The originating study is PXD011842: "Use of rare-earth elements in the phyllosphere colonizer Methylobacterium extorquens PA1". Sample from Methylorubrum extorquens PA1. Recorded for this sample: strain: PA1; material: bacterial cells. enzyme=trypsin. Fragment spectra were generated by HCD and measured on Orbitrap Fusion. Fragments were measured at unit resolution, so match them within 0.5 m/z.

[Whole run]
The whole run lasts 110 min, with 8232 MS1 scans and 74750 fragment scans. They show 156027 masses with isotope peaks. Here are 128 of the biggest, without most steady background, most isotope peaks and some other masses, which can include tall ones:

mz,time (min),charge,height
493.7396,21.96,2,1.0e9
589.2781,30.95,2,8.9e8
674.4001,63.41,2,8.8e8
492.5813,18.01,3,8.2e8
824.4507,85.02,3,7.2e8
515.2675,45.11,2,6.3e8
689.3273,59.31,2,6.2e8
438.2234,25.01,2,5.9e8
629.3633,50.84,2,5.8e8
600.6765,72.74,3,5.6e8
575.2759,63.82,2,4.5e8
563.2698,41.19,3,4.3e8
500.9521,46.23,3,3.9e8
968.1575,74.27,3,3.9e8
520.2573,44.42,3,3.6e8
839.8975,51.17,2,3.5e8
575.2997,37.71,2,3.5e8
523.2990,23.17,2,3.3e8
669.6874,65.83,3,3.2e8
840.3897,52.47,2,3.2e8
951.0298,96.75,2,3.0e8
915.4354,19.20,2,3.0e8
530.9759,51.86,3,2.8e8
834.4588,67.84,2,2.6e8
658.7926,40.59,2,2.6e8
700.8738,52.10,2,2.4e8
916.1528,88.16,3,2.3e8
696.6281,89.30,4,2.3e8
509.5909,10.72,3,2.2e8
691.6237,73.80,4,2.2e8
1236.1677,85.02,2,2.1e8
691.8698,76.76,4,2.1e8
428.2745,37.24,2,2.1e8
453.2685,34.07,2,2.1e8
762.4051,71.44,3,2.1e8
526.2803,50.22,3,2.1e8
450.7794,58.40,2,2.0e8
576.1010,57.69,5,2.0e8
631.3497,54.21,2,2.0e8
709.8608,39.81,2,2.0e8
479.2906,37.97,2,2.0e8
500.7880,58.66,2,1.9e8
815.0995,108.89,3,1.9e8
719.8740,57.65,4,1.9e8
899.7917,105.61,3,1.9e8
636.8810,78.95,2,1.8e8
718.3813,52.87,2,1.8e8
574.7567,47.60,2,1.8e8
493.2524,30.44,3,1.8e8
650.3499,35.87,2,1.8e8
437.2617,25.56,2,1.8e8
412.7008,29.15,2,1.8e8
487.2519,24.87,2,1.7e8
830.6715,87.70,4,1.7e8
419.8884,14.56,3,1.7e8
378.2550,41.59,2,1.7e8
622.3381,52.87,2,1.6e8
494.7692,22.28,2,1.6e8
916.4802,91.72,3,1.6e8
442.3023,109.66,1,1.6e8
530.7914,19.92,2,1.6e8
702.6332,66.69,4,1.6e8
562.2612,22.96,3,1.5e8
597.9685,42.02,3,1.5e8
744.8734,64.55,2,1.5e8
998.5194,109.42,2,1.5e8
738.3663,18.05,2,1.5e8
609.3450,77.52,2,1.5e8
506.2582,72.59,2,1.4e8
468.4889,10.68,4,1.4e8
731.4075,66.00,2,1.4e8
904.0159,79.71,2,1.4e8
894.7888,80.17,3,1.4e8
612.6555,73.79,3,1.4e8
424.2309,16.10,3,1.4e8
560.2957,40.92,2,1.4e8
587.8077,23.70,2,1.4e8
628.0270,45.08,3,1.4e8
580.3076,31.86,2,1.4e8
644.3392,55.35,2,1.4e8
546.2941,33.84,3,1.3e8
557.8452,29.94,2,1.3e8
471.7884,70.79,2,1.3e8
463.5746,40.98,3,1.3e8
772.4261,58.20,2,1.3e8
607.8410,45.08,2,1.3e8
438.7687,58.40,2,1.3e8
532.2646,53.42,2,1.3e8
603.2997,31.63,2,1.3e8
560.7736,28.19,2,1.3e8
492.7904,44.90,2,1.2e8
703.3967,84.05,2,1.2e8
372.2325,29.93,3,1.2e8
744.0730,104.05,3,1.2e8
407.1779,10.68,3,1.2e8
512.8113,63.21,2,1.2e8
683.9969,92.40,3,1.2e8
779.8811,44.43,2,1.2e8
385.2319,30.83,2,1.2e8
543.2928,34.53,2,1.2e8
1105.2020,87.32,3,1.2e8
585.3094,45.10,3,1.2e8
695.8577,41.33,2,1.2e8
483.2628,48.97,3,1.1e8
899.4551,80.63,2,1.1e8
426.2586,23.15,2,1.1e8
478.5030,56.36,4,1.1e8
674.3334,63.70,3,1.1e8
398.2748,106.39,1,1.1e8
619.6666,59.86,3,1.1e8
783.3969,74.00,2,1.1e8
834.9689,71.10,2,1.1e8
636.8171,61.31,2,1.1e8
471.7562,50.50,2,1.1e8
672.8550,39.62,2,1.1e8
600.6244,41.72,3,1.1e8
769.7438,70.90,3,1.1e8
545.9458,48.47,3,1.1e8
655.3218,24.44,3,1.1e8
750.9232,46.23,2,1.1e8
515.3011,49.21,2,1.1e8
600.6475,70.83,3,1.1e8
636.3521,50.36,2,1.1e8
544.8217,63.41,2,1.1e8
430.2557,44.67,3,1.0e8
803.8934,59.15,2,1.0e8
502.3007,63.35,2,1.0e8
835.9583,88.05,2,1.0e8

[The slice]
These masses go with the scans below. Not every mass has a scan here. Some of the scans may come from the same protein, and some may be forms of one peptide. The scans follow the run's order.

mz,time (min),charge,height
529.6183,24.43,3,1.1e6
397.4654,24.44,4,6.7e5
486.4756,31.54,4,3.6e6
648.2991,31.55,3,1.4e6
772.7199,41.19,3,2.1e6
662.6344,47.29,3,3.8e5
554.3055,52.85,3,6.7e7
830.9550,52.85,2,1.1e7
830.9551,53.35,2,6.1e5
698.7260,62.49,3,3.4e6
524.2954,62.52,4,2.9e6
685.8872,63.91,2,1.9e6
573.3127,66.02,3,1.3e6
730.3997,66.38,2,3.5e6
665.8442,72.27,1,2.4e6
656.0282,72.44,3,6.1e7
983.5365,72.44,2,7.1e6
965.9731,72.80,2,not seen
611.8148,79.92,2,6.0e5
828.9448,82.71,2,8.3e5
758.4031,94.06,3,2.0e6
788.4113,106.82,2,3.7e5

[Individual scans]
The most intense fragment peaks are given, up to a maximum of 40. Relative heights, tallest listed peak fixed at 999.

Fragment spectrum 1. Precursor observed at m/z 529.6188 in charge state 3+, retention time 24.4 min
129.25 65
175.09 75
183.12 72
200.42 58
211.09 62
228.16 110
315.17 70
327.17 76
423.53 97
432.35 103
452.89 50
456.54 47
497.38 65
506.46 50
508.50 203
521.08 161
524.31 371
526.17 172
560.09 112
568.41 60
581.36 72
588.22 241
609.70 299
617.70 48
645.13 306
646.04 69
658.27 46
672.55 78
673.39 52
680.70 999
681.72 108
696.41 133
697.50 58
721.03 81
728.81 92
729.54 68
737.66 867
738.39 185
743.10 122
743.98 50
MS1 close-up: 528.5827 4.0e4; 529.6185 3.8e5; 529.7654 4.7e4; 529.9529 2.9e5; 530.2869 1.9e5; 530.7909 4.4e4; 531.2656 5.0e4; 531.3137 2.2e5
Proposed peptides: {"LNAAVREHGLTYSR": "99%"}
From: Large ribosomal subunit protein bL20 (rplT, A9W371, Methylorubrum extorquens)
Annotated peaks:
y1	175.09
y4	526.17
y6	696.41
y9^2	560.09
y10^2	609.70
y11^2	645.13
y12^2	680.70
y13^2	737.66
b2	228.16
b2-NH3	211.09
y6 13C	697.50

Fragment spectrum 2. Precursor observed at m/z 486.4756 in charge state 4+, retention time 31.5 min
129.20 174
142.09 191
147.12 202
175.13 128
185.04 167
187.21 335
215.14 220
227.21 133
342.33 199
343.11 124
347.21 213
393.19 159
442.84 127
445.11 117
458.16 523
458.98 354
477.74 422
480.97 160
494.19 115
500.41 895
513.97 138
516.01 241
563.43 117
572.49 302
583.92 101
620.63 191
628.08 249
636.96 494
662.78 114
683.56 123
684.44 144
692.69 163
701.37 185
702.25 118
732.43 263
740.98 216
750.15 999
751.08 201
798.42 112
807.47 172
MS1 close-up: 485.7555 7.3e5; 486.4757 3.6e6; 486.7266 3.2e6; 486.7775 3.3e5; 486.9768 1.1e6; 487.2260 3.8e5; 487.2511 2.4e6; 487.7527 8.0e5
Proposed peptides: {"LTDDPEEIDC(cam)RHDSIK": "99%"}
From: Alkylphosphonate uptake protein (yjdM, A0A2N9AT52, Methylorubrum extorquens)
Annotated peaks:
y1	147.12
y3	347.21
y7^2	458.16
y8^2	516.01
y9^2	572.49
y10^2	636.96
y11^2	701.37
y12^2	750.15
y12^3	500.41
y13^2	807.47
b2	215.14
b4	445.11
b12-H2O^2	732.43
a2	187.21

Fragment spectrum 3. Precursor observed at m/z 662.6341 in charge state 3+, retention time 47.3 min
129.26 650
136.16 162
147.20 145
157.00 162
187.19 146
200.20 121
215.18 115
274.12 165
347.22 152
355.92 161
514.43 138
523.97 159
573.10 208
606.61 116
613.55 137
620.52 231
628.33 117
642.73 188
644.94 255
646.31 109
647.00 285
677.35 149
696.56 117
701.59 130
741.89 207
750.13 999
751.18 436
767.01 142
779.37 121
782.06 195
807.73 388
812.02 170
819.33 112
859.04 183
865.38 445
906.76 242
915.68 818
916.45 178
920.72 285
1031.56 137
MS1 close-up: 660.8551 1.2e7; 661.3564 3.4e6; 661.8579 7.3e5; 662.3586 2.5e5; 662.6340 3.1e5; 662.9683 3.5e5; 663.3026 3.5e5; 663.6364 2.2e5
Relative to scan 2, the neutral mass is about 43.01 Da heavier. Recurring here: scan 2's y1, y3, y11^2, y12^2 and y13^2.
Proposed peptides: {"(carb)-LTDDPEEIDC(cam)RHDSIK": "55%"}
From: Alkylphosphonate uptake protein (yjdM, A0A2N9AT52, Methylorubrum extorquens), if the peptide is right
Annotated peaks:
y1	147.20
y3	347.22
y11^2	701.59
y12^2	750.13
y13^2	807.73
y14^2	865.38
b1	157.00
b15^2	920.72
a1 or y1-H2O	129.26
y15^2 or y7	915.68

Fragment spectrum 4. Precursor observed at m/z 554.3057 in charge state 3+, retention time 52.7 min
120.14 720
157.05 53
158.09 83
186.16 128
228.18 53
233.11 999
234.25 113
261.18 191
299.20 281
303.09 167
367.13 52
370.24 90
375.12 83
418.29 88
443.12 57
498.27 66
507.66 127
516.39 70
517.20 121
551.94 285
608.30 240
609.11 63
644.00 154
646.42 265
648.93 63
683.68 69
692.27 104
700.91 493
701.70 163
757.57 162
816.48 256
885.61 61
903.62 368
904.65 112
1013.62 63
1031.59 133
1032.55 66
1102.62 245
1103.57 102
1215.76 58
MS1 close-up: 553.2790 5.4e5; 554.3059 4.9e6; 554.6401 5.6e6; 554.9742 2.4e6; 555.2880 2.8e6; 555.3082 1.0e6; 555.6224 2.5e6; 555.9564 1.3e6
Proposed peptides: {"FINALAQSGIEVDRK": "99%"}
From: Large ribosomal subunit protein bL20 (rplT, A9W371, Methylorubrum extorquens)
Annotated peaks:
y3	418.29
y4	517.20
y5	646.42
y7	816.48
y8	903.62
y9	1031.59
y9^2	516.39
y10	1102.62
y10^2	551.94
y11	1215.76
y11^2	608.30
y12^2	644.00
y13^2	700.91
y14^2	757.57
b2	261.18
b3	375.12
y9-H2O	1013.62
a2	233.11
imm F	120.14
y8 13C	904.65
y9 13C	1032.55
y10 13C	1103.57

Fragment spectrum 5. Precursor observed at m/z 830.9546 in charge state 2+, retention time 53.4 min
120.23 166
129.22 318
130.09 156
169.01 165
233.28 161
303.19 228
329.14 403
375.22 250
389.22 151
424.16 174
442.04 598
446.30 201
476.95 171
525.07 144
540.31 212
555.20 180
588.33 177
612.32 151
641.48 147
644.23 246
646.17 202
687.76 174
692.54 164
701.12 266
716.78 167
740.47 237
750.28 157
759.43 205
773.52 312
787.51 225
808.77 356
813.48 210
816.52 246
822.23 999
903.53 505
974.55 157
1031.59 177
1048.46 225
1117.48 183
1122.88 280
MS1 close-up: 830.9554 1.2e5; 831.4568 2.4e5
Same neutral mass as scan 4, at another charge. The peaks in common include that scan's b3, y7, y8, y9 and y13^2.
Proposed peptides: {"FINALAQSGIEVDRK": "99%"}
From: Large ribosomal subunit protein bL20 (rplT, A9W371, Methylorubrum extorquens)
Annotated peaks:
y2	303.19
y6	759.43
y7	816.52
y8	903.53
y9	1031.59
y13^2	701.12
b3	375.22
b4	446.30
y1-H2O	129.22
b6-H2O	612.32
b7-H2O	740.47
a2	233.28
prec-H2O^2	822.23

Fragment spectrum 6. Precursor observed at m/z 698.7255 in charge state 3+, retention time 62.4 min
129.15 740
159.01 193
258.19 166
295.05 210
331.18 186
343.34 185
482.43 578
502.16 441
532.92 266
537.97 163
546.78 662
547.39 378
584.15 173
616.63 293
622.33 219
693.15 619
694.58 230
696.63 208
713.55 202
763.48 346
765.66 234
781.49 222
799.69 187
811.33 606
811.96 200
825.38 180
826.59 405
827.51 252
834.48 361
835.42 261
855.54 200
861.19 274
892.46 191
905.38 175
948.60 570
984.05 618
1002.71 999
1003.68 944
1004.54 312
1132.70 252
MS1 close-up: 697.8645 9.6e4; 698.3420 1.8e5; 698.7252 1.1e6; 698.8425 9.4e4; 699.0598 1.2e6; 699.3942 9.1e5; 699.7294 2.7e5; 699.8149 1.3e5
Proposed peptides: {"KALSELAIHEPAAFAAVVEK": "90%"}
From: Large ribosomal subunit protein bL20 (rplT, A9W371, Methylorubrum extorquens)
Annotated peaks:
y6	616.63
y7	763.48
y8	834.48
y9	905.38
y10	1002.71
y10^2	502.16
b7	713.55
b8	826.59
b9^2	482.43
b10^2	546.78
b16^2	811.33
y1-H2O	129.15
y2-H2O	258.19
b10-H2O^2	537.97
b12-H2O^2 or b12-NH3^2	622.33
prec-H2O^3	693.15
b8 13C	827.51

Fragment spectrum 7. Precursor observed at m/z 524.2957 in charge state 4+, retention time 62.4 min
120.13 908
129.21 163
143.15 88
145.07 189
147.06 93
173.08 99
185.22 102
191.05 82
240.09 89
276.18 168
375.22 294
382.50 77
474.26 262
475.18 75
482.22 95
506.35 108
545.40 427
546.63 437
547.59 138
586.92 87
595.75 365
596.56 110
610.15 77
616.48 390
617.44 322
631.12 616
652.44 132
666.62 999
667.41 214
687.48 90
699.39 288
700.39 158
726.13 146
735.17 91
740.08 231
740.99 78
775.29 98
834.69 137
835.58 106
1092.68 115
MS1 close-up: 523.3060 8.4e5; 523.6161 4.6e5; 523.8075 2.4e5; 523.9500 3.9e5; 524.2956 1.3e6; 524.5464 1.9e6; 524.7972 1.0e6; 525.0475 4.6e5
The same neutral mass as scan 6, in a different charge state and at about the same time. Shared peaks include that scan's b9^2, b10^2, y6 and y8.
Proposed peptides: {"KALSELAIHEPAAFAAVVEK": "99%"}
From: Large ribosomal subunit protein bL20 (rplT, A9W371, Methylorubrum extorquens)
Annotated peaks:
y1	147.06
y2	276.18
y3	375.22
y4	474.26
y5	545.40
y6	616.48
y8	834.69
b9^2	482.22
b10	1092.68
b10^2	546.63
b11^2	595.75
b12^2	631.12
b13^2	666.62
b14^2	740.08
y1-H2O	129.21
b15^2 or y15-NH3^2	775.29
imm F	120.13
y4 13C	475.18

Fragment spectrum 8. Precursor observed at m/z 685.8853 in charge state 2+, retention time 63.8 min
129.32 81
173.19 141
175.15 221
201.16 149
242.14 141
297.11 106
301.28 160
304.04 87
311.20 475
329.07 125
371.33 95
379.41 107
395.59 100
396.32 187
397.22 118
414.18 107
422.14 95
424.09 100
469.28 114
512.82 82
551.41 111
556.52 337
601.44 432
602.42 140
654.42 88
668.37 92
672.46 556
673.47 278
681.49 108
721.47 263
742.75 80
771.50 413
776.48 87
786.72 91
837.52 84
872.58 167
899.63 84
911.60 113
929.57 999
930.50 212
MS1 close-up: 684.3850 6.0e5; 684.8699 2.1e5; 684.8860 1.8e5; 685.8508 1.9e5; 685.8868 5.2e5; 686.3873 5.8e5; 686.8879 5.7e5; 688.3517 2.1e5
Proposed peptides: {"AGLSIGTVAPSLER": "99%"}
From: S49 family peptidase (KEC54_17215, A0AAX3W9R6, Methylorubrum extorquens)
Annotated peaks:
y1	175.15
y5	601.44
y6	672.46
y7	771.50
y8	872.58
y9	929.57
b3	242.14
y6-H2O	654.42
y11-H2O^2	556.52
b4-H2O	311.20
b8-H2O	681.49
a4	301.28
y5 13C	602.42
y6 13C	673.47
y9 13C	930.50

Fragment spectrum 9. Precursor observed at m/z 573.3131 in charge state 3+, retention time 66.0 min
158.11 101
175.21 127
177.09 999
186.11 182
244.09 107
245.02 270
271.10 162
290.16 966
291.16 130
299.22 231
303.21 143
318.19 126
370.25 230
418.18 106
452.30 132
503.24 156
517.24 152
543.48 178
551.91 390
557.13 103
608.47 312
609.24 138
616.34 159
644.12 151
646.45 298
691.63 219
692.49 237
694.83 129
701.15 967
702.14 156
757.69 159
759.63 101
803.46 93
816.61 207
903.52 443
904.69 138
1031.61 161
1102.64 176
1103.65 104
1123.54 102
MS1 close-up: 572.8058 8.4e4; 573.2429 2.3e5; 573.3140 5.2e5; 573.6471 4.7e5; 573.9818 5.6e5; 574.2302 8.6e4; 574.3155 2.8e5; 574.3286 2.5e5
Relative to scan 4, this peptide measures about 57.02 Da heavier. Recurring here: scan 4's y8, y9, y10, y10^2, y11^2, y12^2, y13^2 and y14^2. Shifted by that mass: scan 4's b2 to 318.19.
Proposed peptides: {"(cam)-FINALAQSGIEVDRK": "85%"}
From: Large ribosomal subunit protein bL20 (rplT, A9W371, Methylorubrum extorquens)
Annotated peaks:
y2	303.21
y3	418.18
y4	517.24
y5	646.45
y7	816.61
y8	903.52
y9	1031.61
y10	1102.64
y10^2	551.91
y11^2	608.47
y12^2	644.12
y13^2	701.15
y14^2	757.69
b2	318.19
b4	503.24
b5	616.34
a1	177.09
a2	290.16
y8 13C	904.69
y10 13C	1103.65

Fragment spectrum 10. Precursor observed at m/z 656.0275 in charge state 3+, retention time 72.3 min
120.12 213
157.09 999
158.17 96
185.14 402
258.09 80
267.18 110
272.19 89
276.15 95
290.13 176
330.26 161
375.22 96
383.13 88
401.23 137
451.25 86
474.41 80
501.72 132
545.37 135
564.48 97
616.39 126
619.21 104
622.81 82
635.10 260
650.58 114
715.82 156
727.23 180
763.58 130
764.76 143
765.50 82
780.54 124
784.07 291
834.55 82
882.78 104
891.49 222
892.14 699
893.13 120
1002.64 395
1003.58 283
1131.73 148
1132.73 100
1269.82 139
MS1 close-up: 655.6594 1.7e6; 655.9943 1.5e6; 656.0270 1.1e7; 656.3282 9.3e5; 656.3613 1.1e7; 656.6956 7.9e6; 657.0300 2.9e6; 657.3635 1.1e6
Compared with scan 7, this peptide measures about 128.09 Da lighter. Shared peaks include that scan's y2, y3, y4, y5, y6 and y8.
Proposed peptides: {"ALSELAIHEPAAFAAVVEK": "99%"}
From: Large ribosomal subunit protein bL20 (rplT, A9W371, Methylorubrum extorquens)
Annotated peaks:
y2	276.15
y3	375.22
y4	474.41
y5	545.37
y6	616.39
y7	763.58
y8	834.55
y10	1002.64
y10^2	501.72
y11	1131.73
y12^2	635.10
y14^2	727.23
y17^2	891.49
b2	185.14
b3	272.19
b4	401.23
a2	157.09
imm F	120.12
y10 13C	1003.58

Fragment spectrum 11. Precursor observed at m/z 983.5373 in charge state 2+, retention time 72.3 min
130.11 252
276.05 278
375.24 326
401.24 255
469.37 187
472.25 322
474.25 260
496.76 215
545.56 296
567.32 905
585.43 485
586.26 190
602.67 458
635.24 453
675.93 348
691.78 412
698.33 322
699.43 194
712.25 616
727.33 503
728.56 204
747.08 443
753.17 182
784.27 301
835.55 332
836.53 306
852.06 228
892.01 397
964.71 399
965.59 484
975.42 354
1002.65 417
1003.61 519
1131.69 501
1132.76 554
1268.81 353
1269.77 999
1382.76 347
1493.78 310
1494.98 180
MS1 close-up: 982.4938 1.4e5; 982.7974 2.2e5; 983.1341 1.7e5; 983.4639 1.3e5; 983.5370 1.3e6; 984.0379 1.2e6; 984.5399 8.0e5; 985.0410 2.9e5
Same neutral mass as scan 10, in a different charge state and at about the same time. Shared peaks include that scan's y2, y3, y4, y5, y10, y11, y12^2 and y14^2.
Proposed peptides: {"ALSELAIHEPAAFAAVVEK": "99%"}
From: Large ribosomal subunit protein bL20 (rplT, A9W371, Methylorubrum extorquens)
Annotated peaks:
y2	276.05
y3	375.24
y4	474.25
y5	545.56
y10	1002.65
y11	1131.69
y12	1268.81
y12^2	635.24
y13^2	691.78
y14^2	727.33
b4	401.24
b6	585.43
b7	698.33
b8	835.55
b9	964.71
b11	1132.76
b12^2	602.67
b13^2	675.93
b15^2	747.08
y1-NH3	130.11
prec-NH3^2	975.42
b6 13C	586.26

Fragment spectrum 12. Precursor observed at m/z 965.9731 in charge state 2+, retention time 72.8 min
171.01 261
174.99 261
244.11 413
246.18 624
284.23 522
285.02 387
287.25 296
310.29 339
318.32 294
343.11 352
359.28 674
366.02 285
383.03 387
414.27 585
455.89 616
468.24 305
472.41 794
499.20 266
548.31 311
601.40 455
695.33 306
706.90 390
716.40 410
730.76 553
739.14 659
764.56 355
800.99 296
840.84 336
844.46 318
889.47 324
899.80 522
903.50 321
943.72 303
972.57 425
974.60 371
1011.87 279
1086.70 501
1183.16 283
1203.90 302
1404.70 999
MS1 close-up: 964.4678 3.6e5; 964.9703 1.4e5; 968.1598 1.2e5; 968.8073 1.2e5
Proposed peptides: {"VANELGC(cam)TNGWQEIIAR": "99%"}
From: Uncharacterized protein (BK022_24780, A0A1S1NZ44, Methylorubrum extorquens)
Annotated peaks:
y1	174.99
y2	246.18
y3	359.28
y4	472.41
y5	601.40
y8	972.57
y9	1086.70
y12	1404.70
b2	171.01
b4	414.27
a5	499.20
a7	716.40

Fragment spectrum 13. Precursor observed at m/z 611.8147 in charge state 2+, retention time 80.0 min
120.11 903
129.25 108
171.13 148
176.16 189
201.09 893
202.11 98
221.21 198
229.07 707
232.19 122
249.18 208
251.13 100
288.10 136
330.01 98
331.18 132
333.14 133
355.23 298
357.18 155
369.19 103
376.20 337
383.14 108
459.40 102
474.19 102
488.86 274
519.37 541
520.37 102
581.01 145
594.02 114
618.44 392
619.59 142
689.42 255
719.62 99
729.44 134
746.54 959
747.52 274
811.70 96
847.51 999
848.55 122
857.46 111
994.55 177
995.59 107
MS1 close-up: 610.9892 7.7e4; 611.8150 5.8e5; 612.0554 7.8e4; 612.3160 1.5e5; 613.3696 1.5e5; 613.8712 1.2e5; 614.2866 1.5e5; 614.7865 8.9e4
Proposed peptides: {"DLFTGAVWTGR": "99%"}
From: S49 family peptidase (KEC54_17215, A0AAX3W9R6, Methylorubrum extorquens)
Annotated peaks:
y2	232.19
y3	333.14
y4	519.37
y5	618.44
y6	689.42
y7	746.54
y8	847.51
y9	994.55
b2	229.07
b3	376.20
y7-NH3	729.44
b4-H2O	459.40
a2	201.09
imm F	120.11
y4 13C	520.37
y5 13C	619.59
y7 13C	747.52
y8 13C	848.55
y9 13C	995.59

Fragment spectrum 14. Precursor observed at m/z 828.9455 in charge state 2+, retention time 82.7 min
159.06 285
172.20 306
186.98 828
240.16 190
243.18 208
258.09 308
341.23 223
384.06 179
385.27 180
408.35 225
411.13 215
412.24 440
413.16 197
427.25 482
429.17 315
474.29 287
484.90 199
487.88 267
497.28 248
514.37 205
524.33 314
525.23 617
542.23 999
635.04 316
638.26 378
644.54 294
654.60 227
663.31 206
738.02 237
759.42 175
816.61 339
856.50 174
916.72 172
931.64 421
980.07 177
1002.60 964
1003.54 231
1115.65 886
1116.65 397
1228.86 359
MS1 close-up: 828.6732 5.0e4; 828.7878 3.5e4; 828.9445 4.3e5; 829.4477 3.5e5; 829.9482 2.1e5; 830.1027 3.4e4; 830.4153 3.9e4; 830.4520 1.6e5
Proposed peptides: {"DAAGNILADGDAVTLIK": "99%"}
From: Alkylphosphonate uptake protein (yjdM, A0A2N9AT52, Methylorubrum extorquens)
Annotated peaks:
y4	474.29
y6	644.54
y7	759.42
y8	816.61
y9	931.64
y10	1002.60
y11	1115.65
y12	1228.86
b2	186.98
b3	258.09
b5	429.17
b6	542.23
y2-NH3	243.18
b3-H2O	240.16
b5-H2O	411.13
b5-NH3	412.24
b6-H2O	524.33
b6-NH3	525.23
b7-NH3	638.26
a2	159.06
a6	514.37
y10 13C	1003.54
y11 13C	1116.65

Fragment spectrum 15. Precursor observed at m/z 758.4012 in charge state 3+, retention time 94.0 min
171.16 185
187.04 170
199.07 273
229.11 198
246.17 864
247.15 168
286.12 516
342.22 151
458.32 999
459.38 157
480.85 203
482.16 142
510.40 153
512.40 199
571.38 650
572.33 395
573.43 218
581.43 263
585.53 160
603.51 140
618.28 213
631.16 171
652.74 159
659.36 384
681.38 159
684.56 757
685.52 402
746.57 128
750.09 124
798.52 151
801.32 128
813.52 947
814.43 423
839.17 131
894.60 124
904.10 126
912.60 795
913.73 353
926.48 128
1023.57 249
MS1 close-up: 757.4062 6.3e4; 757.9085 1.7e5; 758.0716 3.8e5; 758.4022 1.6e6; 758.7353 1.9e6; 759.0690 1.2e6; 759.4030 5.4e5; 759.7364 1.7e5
Proposed peptides: {"AKEELMQFDGLVVEILPDAR": "90%"}
From: Translation initiation factor IF-1 (infA, A0A1S1P2X5, Methylorubrum extorquens)
Annotated peaks:
y2	246.17
y6	684.56
y7	813.52
y8	912.60
b12^2	681.38
y8-H2O	894.60
b5^2 or y5^2	286.12
y4 or b4	458.32
y5 or b5	571.38
y6 13C	685.52
y7 13C	814.43
y8 13C	913.73

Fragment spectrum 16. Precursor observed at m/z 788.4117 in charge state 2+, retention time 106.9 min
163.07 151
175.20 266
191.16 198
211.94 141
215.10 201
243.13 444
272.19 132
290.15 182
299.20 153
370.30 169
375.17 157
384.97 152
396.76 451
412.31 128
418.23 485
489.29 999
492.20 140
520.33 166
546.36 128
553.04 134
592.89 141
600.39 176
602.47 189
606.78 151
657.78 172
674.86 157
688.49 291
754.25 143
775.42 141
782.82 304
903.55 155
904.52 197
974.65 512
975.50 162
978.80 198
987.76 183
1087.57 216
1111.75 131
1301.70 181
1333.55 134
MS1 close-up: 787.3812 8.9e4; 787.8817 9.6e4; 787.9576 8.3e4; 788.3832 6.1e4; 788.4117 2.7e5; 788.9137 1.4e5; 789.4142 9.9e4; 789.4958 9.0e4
Proposed peptides: {"(carb)-FINALAQSGIEVDR": "90%"}
From: Large ribosomal subunit protein bL20 (rplT, A9W371, Methylorubrum extorquens)
Annotated peaks:
y1	175.20
y2	290.15
y6	688.49
y7	775.42
y8	903.55
y9	974.65
y10	1087.57
b1	191.16
b3	418.23
b4	489.29
b5	602.47
y2-H2O	272.19
a1	163.07
y9 13C	975.50

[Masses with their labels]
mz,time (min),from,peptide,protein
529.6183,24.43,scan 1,LNAAVREHGLTYSR,rplT
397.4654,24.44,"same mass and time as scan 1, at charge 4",LNAAVREHGLTYSR,rplT
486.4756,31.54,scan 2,LTDDPEEIDC(cam)RHDSIK,yjdM
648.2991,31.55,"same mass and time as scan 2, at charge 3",LTDDPEEIDC(cam)RHDSIK,yjdM
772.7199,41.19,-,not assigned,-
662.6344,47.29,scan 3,(carb)-LTDDPEEIDC(cam)RHDSIK (uncertain),"yjdM, if the peptide is right"
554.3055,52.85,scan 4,FINALAQSGIEVDRK,rplT
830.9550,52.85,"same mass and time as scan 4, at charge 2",FINALAQSGIEVDRK,rplT
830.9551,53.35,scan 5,FINALAQSGIEVDRK,rplT
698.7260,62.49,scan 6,KALSELAIHEPAAFAAVVEK,rplT
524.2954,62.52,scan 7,KALSELAIHEPAAFAAVVEK,rplT
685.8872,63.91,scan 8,AGLSIGTVAPSLER,S49 family peptidase (A0AAX3W9R6)
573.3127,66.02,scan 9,(cam)-FINALAQSGIEVDRK,rplT
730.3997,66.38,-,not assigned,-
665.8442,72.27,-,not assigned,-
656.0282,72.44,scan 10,ALSELAIHEPAAFAAVVEK,rplT
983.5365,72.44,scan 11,ALSELAIHEPAAFAAVVEK,rplT
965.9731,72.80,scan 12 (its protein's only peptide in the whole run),VANELGC(cam)TNGWQEIIAR,Uncharacterized protein (A0A1S1NZ44) (rests on one peptide)
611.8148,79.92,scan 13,DLFTGAVWTGR,S49 family peptidase (A0AAX3W9R6)
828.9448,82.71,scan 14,DAAGNILADGDAVTLIK,yjdM
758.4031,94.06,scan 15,AKEELMQFDGLVVEILPDAR,infA
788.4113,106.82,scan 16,(carb)-FINALAQSGIEVDR,rplT

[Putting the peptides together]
- Scans 1, 4, 5, 6, 7, 9, 10, 11 and 16: 5 peptides of Large ribosomal subunit protein bL20 (rplT, A9W371, Methylorubrum extorquens). These scans cover residues 65-112 of its 121 residues.
- Scans 2 and 14: 2 peptides of Alkylphosphonate uptake protein (yjdM, A0A2N9AT52, Methylorubrum extorquens). These scans cover residues 35-51 and 73-88 of its 100 residues. Scan 3 may belong here too.
- Scans 8 and 13: 2 peptides of S49 family peptidase (KEC54_17215, A0AAX3W9R6, Methylorubrum extorquens). These scans cover residues 41-54 and 202-212 of its 286 residues.